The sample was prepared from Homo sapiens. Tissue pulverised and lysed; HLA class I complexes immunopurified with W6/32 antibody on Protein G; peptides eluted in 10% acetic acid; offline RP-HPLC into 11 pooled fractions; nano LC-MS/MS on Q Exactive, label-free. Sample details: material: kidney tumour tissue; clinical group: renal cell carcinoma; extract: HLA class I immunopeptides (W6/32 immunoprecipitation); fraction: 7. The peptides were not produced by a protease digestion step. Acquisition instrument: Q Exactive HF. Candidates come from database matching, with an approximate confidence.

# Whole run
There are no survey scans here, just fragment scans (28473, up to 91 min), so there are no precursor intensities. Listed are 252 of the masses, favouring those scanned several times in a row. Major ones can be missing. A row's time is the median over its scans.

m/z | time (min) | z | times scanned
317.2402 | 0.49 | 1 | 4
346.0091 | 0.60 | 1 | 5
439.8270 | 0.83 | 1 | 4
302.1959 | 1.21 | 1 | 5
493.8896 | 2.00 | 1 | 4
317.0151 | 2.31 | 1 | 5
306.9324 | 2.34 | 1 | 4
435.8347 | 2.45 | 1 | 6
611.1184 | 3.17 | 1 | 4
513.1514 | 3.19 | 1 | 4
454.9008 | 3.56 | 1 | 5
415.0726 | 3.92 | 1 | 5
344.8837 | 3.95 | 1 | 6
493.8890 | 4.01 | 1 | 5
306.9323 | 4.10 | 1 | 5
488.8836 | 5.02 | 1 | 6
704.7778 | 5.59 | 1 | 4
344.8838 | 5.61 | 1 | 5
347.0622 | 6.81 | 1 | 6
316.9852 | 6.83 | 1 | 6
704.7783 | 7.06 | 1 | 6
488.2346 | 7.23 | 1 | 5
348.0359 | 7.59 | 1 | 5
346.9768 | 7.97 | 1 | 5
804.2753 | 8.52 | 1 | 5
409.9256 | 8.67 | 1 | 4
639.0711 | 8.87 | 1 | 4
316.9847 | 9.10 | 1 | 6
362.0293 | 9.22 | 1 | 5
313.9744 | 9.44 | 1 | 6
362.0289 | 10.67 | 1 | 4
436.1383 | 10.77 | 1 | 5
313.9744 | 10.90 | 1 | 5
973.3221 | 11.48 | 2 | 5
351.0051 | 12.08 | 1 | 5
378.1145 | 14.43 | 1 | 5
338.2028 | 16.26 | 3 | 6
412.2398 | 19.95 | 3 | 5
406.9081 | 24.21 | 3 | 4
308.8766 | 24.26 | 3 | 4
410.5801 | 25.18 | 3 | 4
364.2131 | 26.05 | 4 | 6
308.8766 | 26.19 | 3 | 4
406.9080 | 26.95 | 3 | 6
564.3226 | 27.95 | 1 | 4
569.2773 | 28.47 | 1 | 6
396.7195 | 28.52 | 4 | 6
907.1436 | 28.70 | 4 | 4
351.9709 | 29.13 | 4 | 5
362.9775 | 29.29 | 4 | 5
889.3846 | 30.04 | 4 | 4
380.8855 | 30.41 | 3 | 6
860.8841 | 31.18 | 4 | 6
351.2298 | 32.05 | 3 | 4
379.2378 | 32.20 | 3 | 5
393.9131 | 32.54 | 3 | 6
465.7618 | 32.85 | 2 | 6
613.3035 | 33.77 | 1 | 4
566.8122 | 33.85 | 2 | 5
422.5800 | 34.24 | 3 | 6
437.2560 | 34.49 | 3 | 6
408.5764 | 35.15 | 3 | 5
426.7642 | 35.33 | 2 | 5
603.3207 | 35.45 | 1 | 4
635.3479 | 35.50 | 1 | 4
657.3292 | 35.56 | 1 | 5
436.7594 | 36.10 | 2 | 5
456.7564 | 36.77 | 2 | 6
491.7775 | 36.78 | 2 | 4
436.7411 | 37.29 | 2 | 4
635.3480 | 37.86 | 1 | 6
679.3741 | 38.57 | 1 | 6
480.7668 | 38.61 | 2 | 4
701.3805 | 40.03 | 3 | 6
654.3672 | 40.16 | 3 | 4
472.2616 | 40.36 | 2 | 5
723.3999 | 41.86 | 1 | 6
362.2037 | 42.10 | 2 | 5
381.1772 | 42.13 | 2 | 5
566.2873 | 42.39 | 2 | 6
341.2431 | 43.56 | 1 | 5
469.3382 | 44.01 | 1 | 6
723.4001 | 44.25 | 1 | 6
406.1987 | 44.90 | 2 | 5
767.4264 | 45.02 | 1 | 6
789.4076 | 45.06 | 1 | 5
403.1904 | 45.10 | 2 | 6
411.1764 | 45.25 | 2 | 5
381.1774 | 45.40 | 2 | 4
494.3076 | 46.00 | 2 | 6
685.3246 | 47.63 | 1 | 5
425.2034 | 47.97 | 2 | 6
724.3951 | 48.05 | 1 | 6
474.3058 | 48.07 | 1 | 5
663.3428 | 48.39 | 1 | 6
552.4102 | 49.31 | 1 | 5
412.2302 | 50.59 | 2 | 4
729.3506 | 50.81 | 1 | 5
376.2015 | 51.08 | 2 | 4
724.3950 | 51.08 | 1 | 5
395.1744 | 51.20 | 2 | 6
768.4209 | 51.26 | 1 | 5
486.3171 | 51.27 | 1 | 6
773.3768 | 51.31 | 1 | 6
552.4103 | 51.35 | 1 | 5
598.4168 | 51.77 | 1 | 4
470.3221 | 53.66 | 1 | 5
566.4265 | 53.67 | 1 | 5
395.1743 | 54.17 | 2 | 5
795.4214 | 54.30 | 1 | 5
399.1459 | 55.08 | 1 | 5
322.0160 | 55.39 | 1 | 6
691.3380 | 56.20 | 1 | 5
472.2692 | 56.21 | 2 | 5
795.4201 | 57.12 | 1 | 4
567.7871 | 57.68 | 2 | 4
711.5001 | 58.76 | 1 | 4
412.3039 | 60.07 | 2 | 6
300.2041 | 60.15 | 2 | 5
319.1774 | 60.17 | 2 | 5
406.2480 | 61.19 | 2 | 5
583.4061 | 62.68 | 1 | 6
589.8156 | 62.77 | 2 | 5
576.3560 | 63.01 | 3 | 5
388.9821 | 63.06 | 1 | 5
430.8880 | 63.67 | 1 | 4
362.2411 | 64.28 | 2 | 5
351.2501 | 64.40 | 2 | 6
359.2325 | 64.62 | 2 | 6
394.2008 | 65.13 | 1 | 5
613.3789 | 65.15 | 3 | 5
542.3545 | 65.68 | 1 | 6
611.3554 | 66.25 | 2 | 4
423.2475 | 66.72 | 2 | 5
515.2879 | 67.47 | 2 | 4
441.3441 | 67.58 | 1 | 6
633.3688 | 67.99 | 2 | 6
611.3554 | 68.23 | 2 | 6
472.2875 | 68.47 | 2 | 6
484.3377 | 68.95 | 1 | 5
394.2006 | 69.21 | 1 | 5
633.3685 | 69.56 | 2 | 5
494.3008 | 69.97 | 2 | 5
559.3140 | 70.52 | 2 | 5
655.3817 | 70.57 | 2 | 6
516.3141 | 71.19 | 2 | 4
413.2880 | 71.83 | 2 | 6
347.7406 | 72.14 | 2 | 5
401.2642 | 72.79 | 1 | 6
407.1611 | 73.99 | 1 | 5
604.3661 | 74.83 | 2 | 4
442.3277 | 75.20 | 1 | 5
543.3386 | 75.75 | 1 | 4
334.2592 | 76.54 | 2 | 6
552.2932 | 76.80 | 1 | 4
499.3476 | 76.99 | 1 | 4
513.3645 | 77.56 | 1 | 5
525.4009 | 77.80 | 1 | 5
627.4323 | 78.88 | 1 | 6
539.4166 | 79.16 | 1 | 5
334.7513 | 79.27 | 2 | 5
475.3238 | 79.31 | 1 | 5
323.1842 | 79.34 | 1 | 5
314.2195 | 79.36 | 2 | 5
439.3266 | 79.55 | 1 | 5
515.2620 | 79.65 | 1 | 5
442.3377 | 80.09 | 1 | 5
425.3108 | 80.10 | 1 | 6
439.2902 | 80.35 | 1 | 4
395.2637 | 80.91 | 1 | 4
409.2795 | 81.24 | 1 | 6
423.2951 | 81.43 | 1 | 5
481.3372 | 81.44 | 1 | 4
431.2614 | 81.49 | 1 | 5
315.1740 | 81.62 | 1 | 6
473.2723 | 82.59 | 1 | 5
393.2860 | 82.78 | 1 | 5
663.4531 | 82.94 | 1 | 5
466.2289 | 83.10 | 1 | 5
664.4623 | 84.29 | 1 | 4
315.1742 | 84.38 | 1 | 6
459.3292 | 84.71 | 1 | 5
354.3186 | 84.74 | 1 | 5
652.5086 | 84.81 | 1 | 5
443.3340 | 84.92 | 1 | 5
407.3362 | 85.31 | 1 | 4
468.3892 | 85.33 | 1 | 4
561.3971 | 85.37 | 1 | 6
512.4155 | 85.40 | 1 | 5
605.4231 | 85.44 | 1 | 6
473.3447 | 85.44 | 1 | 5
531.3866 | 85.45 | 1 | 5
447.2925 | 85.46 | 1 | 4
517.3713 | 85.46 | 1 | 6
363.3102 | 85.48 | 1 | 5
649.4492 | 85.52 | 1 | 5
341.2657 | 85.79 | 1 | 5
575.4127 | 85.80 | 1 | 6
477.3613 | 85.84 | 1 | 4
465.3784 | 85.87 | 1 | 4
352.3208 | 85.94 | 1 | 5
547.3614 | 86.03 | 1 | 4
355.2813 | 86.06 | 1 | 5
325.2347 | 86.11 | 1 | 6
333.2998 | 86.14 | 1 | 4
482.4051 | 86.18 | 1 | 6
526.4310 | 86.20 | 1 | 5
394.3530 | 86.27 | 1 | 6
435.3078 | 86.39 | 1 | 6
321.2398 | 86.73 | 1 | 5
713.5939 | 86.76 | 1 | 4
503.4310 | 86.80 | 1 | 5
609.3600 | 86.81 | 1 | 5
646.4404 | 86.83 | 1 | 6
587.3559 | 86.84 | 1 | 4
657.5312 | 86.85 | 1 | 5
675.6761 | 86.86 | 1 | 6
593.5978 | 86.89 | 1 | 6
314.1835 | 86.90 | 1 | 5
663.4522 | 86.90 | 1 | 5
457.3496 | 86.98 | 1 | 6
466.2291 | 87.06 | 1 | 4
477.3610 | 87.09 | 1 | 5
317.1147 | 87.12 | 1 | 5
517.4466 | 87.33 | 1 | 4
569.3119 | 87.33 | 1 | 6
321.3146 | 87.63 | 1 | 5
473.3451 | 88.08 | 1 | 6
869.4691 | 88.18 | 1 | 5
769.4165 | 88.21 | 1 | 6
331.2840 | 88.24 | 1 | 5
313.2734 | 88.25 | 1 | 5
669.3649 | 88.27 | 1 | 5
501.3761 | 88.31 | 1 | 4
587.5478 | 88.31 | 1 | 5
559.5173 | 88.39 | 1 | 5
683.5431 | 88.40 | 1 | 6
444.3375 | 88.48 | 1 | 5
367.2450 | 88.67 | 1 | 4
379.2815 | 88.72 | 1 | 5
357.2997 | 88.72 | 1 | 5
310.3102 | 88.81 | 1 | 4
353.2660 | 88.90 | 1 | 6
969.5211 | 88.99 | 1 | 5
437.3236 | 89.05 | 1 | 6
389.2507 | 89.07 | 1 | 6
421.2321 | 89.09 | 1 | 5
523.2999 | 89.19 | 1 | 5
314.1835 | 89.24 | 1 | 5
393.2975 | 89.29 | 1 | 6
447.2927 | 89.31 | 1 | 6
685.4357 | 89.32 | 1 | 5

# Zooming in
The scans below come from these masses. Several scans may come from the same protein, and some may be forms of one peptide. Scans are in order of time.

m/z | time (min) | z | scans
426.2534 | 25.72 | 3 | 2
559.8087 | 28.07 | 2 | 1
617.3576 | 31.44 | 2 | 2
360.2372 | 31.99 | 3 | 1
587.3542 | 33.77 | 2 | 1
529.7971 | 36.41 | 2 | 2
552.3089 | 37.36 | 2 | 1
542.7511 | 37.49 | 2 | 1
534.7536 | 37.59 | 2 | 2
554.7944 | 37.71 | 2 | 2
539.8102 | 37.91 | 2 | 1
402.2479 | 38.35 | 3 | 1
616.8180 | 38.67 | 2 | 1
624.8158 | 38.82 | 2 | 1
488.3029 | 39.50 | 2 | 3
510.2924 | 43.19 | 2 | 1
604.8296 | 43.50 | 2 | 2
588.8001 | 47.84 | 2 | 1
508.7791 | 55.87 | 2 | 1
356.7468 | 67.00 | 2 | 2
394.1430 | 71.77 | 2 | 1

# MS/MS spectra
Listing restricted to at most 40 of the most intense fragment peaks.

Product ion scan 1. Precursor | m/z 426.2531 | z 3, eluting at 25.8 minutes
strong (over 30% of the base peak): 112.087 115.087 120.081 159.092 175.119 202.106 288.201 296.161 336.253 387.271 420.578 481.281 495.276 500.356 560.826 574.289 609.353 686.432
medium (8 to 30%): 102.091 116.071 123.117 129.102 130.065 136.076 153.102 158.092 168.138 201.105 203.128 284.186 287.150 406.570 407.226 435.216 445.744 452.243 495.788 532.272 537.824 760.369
Interpreted peaks:
175.119 → y1 +R
288.201 → y2 +L
387.271 → y3 +V
500.356 → y4 +L
686.432 → y5 +W
560.826 → y8^2+ +MFR
435.216 → b3 +RMF
296.161 → b4^2+ +R
445.744 → b6^2+ +WL
495.276 → b7^2+ +V
158.092 → y1-17
574.289 → b4-17
760.369 → b5-17
407.226 → a3
420.578 → p-17^3+
112.087 → imm R-17
120.081 → imm F
159.092 → imm W
Ranked matches:
1. RMFRWLVLR: 99%
Source protein: Myosin-9 (MYH9, P35579)

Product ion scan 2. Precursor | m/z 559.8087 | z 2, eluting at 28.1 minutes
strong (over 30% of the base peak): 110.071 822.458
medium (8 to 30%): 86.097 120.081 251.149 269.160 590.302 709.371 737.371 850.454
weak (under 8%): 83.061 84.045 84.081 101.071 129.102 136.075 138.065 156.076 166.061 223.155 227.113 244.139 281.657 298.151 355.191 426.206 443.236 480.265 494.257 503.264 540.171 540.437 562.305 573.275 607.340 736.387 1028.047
Interpreted peaks:
269.160 → y2 +HL
244.139 → b2 +SR
443.236 → b4 +AQ
590.302 → b5 +F
737.371 → b6 +F
850.454 → b7 +L
494.257 → b8^2+ +H
251.149 → y2-18
227.113 → b2-17
298.151 → b3-17
426.206 → b4-17
573.275 → b5-17
562.305 → a5
709.371 → a6
822.458 → a7
84.045 → imm Q-17
86.097 → imm L/I
101.071 → imm Q
110.071 → imm H
120.081 → imm F
Ranked matches:
1. SRAQFFLHL: 99%
Source protein: ER membrane protein complex subunit 1 (EMC1, Q8N766)

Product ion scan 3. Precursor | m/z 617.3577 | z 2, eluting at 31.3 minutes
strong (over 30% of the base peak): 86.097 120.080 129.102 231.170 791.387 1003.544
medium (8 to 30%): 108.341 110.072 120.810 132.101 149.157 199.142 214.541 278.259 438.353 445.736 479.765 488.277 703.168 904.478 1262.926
Interpreted peaks:
132.101 → y1 +L
231.170 → y2 +V
791.387 → b6
904.478 → b7 +L
1003.544 → b8 +V
199.142 → int. VV
86.097 → imm L/I
120.080 → imm F
Ranked matches:
1. KEKEFELVVL: 90%
Source protein: ATP-sensitive inward rectifier potassium channel 15 (KCNJ15, Q99712)

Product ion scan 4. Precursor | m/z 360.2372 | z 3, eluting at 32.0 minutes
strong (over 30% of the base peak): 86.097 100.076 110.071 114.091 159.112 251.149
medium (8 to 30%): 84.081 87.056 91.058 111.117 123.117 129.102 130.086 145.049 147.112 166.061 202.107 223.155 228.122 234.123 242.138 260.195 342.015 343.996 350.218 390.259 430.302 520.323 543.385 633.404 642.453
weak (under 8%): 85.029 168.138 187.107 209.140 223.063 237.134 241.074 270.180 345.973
Interpreted peaks:
147.112 → y1 +K
260.195 → y2 +L
430.302 → y4 +GI
543.385 → y5 +L
642.453 → y6 +V
390.259 → y7^2+ +H
187.107 → b2 +SV
129.102 → y1-18
130.086 → y1-17
159.112 → a2
209.140 → int. HV-28
223.155 → int. LH-28
237.134 → int. HV
251.149 → int. LH
270.180 → int. VLG
350.218 → int. VLH
84.081 → imm K-17
86.097 → imm L/I
110.071 → imm H
Ranked matches:
1. SVLHVLGILK: 99%
Source protein: NFX1-type zinc finger-containing protein 1 (ZNFX1, Q9P2E3)

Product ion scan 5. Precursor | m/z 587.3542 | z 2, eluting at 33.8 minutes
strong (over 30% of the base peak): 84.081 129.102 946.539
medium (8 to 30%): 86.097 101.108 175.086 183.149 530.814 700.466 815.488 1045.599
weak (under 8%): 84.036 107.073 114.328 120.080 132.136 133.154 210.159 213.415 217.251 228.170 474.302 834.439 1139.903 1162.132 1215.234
Interpreted peaks:
700.466 → y6
815.488 → y7 +D
946.539 → y8 +M
1045.599 → y9 +V
228.170 → b2 +KV
210.159 → b2-18
101.108 → a1
84.081 → imm K-17
86.097 → imm L/I
Ranked matches:
1. KVMDLSIVRL: 90%
Source protein: Nuclear factor NF-kappa-B p100 subunit (NFKB2, Q00653)

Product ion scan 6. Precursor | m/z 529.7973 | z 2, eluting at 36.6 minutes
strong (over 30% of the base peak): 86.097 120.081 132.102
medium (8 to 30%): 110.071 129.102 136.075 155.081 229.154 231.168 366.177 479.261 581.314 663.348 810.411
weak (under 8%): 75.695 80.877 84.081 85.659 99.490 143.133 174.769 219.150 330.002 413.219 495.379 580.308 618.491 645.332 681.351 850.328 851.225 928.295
Interpreted peaks:
132.102 → y1 +L
231.168 → y2 +V
366.177 → b3 +VEH
479.261 → b4 +L
580.308 → b5 +T
681.351 → b6 +T
663.348 → b6-18
810.411 → b7-18
86.097 → imm L/I
110.071 → imm H
120.081 → imm F
Ranked matches:
1. VEHLTTFVL: 99%
Source protein: Epidermal growth factor receptor kinase substrate 8 (EPS8, Q12929)

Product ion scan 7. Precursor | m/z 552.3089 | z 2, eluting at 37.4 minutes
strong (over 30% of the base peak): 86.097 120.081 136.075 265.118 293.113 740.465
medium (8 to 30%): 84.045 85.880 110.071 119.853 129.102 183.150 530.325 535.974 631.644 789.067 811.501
Interpreted peaks:
530.325 → y4
740.465 → y6 +PL
811.501 → y7 +A
293.113 → b2 +YE
265.118 → a2
84.045 → imm E-18
86.097 → imm L/I
136.075 → imm Y
Ranked matches:
1. YEAPLLERL: 90%
Source protein: KAT8 regulatory NSL complex subunit 1 (KANSL1, Q7Z3B3)

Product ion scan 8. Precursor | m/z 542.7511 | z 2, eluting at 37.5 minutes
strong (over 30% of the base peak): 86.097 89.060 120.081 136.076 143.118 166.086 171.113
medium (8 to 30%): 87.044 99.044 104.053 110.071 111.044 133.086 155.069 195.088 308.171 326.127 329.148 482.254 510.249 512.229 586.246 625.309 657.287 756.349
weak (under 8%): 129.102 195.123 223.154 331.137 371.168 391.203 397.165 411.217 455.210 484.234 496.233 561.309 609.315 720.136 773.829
Interpreted peaks:
166.086 → y1 +F
329.148 → y2 +Y
171.113 → b2 +VA
512.229 → b5 +M[+15.9949]GH
625.309 → b6 +I
756.349 → b7 +M
561.309 → b6-64
143.118 → a2
484.234 → a5
195.088 → int. GH
308.171 → int. GHI
86.097 → imm L/I
104.053 → imm M
110.071 → imm H
120.081 → imm F
136.076 → imm Y
Ranked matches:
1. VAM[+15.9949]GHIMYF: 75%
2. VAMGHIM[+15.9949]YF: 25%
The site of the modification is ambiguous.
Source protein: Ferroportin (SLC40A1, Q9NP59)

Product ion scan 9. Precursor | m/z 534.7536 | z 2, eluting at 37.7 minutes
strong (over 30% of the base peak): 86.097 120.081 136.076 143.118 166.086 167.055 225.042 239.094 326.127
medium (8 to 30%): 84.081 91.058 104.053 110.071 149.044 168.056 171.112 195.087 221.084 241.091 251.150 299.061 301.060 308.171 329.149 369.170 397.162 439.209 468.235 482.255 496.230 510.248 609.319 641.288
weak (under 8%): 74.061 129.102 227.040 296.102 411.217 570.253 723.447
Interpreted peaks:
166.086 → y1 +F
329.149 → y2 +Y
171.112 → b2 +VA
496.230 → b5 +MGH
609.319 → b6 +I
143.118 → a2
468.235 → a5
195.087 → int. GH
251.150 → int. HI
308.171 → int. GHI
326.127 → int. MGH
397.162 → int. AMGH
439.209 → int. MGHI
86.097 → imm L/I
104.053 → imm M
110.071 → imm H
120.081 → imm F
136.076 → imm Y
Ranked matches:
1. VAMGHIMYF: 95%
Source protein: Ferroportin (SLC40A1, Q9NP59)

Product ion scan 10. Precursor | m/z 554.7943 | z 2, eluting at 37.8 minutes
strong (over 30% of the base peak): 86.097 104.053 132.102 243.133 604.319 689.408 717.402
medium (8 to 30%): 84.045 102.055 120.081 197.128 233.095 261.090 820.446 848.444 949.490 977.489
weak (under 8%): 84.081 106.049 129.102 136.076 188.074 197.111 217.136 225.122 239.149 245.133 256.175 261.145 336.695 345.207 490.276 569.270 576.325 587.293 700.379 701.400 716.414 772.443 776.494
Interpreted peaks:
132.102 → y1 +I
261.145 → y2 +E
256.175 → b2 +VR
490.276 → b4 +FS
604.319 → b5 +N
717.402 → b6 +I
848.444 → b7 +M
977.489 → b8 +E
243.133 → y2-18
239.149 → b2-17
587.293 → b5-17
700.379 → b6-17
576.325 → a5
689.408 → a6
820.446 → a7
949.490 → a8
217.136 → int. IM-28
233.095 → int. ME-28
245.133 → int. IM
261.090 → int. ME
84.045 → imm E-18
86.097 → imm L/I
102.055 → imm E
104.053 → imm M
120.081 → imm F
Ranked matches:
1. VRFSNIMEI: 99%
Source protein: Solute carrier family 35 member F5 (SLC35F5, Q8WV83)

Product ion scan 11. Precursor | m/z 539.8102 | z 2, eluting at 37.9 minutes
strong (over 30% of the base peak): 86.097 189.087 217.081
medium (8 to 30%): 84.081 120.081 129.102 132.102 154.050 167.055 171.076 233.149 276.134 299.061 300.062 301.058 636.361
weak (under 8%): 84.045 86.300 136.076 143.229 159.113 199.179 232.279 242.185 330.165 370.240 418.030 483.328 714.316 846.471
Interpreted peaks:
132.102 → y1 +L
233.149 → y2 +T
217.081 → b2 +SE
330.165 → b3 +I
846.471 → b7
189.087 → a2
242.185 → int. LK
276.134 → int. QF
483.328 → int. ILKQ
84.045 → imm E-18
84.081 → imm K-17
86.097 → imm L/I
120.081 → imm F
Ranked matches:
1. SEILKQFTL: 99%
Source protein: NFX1-type zinc finger-containing protein 1 (ZNFX1, Q9P2E3)

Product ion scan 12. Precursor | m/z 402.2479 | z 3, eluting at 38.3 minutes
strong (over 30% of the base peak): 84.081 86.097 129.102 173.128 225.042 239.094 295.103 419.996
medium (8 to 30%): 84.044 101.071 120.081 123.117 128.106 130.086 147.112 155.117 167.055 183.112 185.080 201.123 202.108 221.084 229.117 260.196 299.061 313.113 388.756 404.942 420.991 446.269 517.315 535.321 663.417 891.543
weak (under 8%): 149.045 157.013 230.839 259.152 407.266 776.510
Interpreted peaks:
147.112 → y1 +K
260.196 → y2 +L
407.266 → y3 +F
535.321 → y4 +Q
663.417 → y5 +K
776.510 → y6 +L
388.756 → y6^2+
891.543 → y7 +D
446.269 → y7^2+
201.123 → b2 +TV
129.102 → y1-18
130.086 → y1-17
517.315 → y4-18
183.112 → b2-18
173.128 → a2
229.117 → int. LD
84.044 → imm Q-17
84.081 → imm K-17
86.097 → imm L/I
101.071 → imm Q
120.081 → imm F
Ranked matches:
1. TVLDLKQFLK: 99%
Source protein: Ubiquitin-like domain-containing CTD phosphatase 1 (UBLCP1, Q8WVY7)

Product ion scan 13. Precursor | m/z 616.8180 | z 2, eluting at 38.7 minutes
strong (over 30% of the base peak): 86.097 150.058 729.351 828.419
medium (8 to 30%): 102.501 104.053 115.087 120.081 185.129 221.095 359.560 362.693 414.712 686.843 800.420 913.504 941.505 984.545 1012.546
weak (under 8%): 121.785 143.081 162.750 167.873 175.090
Interpreted peaks:
150.058 → y1 +M
221.095 → y2 +A
729.351 → b6
828.419 → b7 +V
414.712 → b7^2+
941.505 → b8 +L
1012.546 → b9 +A
800.420 → a7
913.504 → a8
984.545 → a9
115.087 → int. AA-28
143.081 → int. AA
185.129 → int. LA
86.097 → imm L/I
104.053 → imm M
Ranked matches:
1. REELSNVLAAM: 99%
Source protein: Large ribosomal subunit protein eL36 (RPL36, Q9Y3U8)

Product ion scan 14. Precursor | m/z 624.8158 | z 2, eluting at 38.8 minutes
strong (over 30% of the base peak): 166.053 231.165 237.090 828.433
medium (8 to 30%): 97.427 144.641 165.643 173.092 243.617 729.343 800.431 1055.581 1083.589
Against scan 13, this peptide measures about 16.00 Da heavier. Recurring here: scan 13's b6 and b7. Moved by the same mass: that scan's y1 to 166.053, y2 to 237.090.
Interpreted peaks:
166.053 → y1 +M[+15.9949]
237.090 → y2 +A
729.343 → b6
828.433 → b7 +V
1083.589 → b10 +LAA
173.092 → y2-64
800.431 → a7
1055.581 → a10
Ranked matches:
1. REELSNVLAAM[+15.9949]: 90%
Source protein: Large ribosomal subunit protein eL36 (RPL36, Q9Y3U8)

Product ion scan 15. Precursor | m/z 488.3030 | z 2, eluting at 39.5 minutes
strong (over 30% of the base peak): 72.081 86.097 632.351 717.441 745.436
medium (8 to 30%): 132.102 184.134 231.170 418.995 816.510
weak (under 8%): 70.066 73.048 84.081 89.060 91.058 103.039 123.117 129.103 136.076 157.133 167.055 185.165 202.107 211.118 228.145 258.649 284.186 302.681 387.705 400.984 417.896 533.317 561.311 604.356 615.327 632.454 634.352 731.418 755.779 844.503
Interpreted peaks:
132.102 → y1 +L
231.170 → y2 +V
228.145 → b2 +AR
561.311 → b5 +YGI
632.351 → b6 +A
745.436 → b7 +L
844.503 → b8 +V
211.118 → b2-17
615.327 → b6-17
533.317 → a5
604.356 → a6
717.441 → a7
816.510 → a8
72.081 → imm V
86.097 → imm L/I
136.076 → imm Y
Ranked matches:
1. ARYGIALVL: 98%
Source protein: Sodium-dependent phosphate transport protein 4 (SLC17A3, O00476)

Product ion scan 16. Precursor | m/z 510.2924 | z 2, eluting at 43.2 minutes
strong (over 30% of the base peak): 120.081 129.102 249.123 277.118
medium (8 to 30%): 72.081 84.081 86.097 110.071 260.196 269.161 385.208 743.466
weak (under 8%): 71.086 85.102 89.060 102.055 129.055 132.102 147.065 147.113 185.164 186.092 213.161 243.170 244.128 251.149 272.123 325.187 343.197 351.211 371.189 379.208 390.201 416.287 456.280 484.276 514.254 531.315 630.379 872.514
Interpreted peaks:
132.102 → y1 +L
260.196 → y2 +K
416.287 → y4 +GV
531.315 → y5 +D
630.379 → y6 +V
743.466 → y7 +L
872.514 → y8 +E
277.118 → b2 +FE
390.201 → b3 +L
243.170 → y2-17
249.123 → a2
185.164 → int. LV-28
213.161 → int. LV
272.123 → int. VDG
371.189 → int. VDGV
385.208 → int. LVDG
72.081 → imm V
84.081 → imm K-17
86.097 → imm L/I
102.055 → imm E
120.081 → imm F
Ranked matches:
1. FELVDGVKL: 99%
Source protein: Neuropilin-1 (NRP1, O14786)

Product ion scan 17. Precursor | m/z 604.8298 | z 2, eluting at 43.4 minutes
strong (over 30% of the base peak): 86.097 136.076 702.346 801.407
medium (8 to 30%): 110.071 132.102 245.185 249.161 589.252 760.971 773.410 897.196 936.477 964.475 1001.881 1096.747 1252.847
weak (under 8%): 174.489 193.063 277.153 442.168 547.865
Interpreted peaks:
132.102 → y1 +L
245.185 → y2 +L
589.252 → b5
702.346 → b6 +I
801.407 → b7 +V
964.475 → b8 +Y
773.410 → a7
936.477 → a8
249.161 → int. YL-28
277.153 → int. YL
86.097 → imm L/I
136.076 → imm Y
Ranked matches:
1. RESDTIVYLL: 99%
Source protein: WD repeat-containing protein 72 (WDR72, Q3MJ13)

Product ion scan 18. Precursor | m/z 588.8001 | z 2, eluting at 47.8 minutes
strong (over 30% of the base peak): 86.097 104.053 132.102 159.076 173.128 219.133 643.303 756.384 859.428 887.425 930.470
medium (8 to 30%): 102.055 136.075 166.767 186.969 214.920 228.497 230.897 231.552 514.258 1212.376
Interpreted peaks:
132.102 → y1 +L
219.133 → y2 +S
514.258 → b4
643.303 → b5 +E
756.384 → b6 +L
887.425 → b7 +M
859.428 → a7
159.076 → int. AS
86.097 → imm L/I
102.055 → imm E
104.053 → imm M
Ranked matches:
1. RELDELMASL: 99%
Source protein: Paxillin (PXN, P49023)

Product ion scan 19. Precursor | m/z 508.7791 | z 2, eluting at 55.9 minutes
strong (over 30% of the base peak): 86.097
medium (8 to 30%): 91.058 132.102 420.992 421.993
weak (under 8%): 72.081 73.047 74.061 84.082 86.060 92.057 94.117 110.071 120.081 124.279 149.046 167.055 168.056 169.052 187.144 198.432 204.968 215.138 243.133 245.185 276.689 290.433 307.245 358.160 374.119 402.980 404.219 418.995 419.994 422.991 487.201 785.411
Interpreted peaks:
132.102 → y1 +L
245.185 → y2 +I
243.133 → b2 +IE
358.160 → b3 +D
487.201 → b4 +E
215.138 → a2
374.119 → int. EDE
74.061 → imm T
86.097 → imm L/I
Ranked matches:
1. IEDEIATIL: 95%
Source protein: Serine/threonine-protein kinase 3 (STK3, Q13188)

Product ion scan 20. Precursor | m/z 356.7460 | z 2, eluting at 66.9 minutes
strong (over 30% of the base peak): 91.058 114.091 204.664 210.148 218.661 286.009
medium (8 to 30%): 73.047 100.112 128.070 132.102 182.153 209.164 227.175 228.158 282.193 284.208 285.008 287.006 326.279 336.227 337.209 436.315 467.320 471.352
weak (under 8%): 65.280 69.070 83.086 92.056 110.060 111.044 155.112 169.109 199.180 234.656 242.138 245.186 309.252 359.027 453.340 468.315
Interpreted peaks: no assignments
Ranked matches: none found

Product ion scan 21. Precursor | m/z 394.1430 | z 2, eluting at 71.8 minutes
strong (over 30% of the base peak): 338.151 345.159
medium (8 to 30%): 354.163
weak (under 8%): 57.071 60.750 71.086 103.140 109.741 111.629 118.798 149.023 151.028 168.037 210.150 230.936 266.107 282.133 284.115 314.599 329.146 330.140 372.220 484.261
Interpreted peaks: no assignments
Ranked matches: not identified

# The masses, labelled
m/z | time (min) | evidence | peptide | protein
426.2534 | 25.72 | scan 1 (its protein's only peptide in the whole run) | RMFRWLVLR | MYH9 (rests on one peptide)
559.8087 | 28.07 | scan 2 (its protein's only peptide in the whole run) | SRAQFFLHL | EMC1 (rests on one peptide)
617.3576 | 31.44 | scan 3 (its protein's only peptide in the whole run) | KEKEFELVVL | KCNJ15 (rests on one peptide)
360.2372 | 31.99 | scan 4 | SVLHVLGILK | ZNFX1
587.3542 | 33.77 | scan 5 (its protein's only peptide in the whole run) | KVMDLSIVRL | NFKB2 (rests on one peptide)
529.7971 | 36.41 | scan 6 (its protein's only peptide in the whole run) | VEHLTTFVL | EPS8 (rests on one peptide)
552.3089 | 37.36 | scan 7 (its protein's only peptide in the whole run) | YEAPLLERL | KANSL1 (rests on one peptide)
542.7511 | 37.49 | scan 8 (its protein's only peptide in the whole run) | VAM[+15.9949]GHIMYF (site uncertain) | SLC40A1 (rests on one peptide)
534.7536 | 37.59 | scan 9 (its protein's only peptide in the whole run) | VAMGHIMYF | SLC40A1 (rests on one peptide)
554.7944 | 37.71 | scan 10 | VRFSNIMEI | SLC35F5
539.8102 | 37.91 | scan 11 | SEILKQFTL | ZNFX1
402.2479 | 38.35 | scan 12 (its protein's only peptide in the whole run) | TVLDLKQFLK | UBLCP1 (rests on one peptide)
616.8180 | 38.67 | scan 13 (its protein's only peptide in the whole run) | REELSNVLAAM | RPL36 (rests on one peptide)
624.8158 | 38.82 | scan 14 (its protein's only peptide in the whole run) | REELSNVLAAM[+15.9949] | RPL36 (rests on one peptide)
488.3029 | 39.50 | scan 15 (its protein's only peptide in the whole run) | ARYGIALVL | SLC17A3 (rests on one peptide)
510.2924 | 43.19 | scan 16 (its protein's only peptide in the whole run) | FELVDGVKL | NRP1 (rests on one peptide)
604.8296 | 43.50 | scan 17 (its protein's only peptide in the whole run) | RESDTIVYLL | WDR72 (rests on one peptide)
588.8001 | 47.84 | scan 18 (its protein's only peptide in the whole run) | RELDELMASL | PXN (rests on one peptide)
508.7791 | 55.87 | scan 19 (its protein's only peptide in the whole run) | IEDEIATIL | STK3 (rests on one peptide)
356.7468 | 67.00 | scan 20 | not assigned | -
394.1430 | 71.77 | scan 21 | not assigned | -

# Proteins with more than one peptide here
- Scans 4 and 11: 2 peptides of NFX1-type zinc finger-containing protein 1 (ZNFX1, Q9P2E3). These scans cover residues 203-212 and 686-694 of its 1918 residues.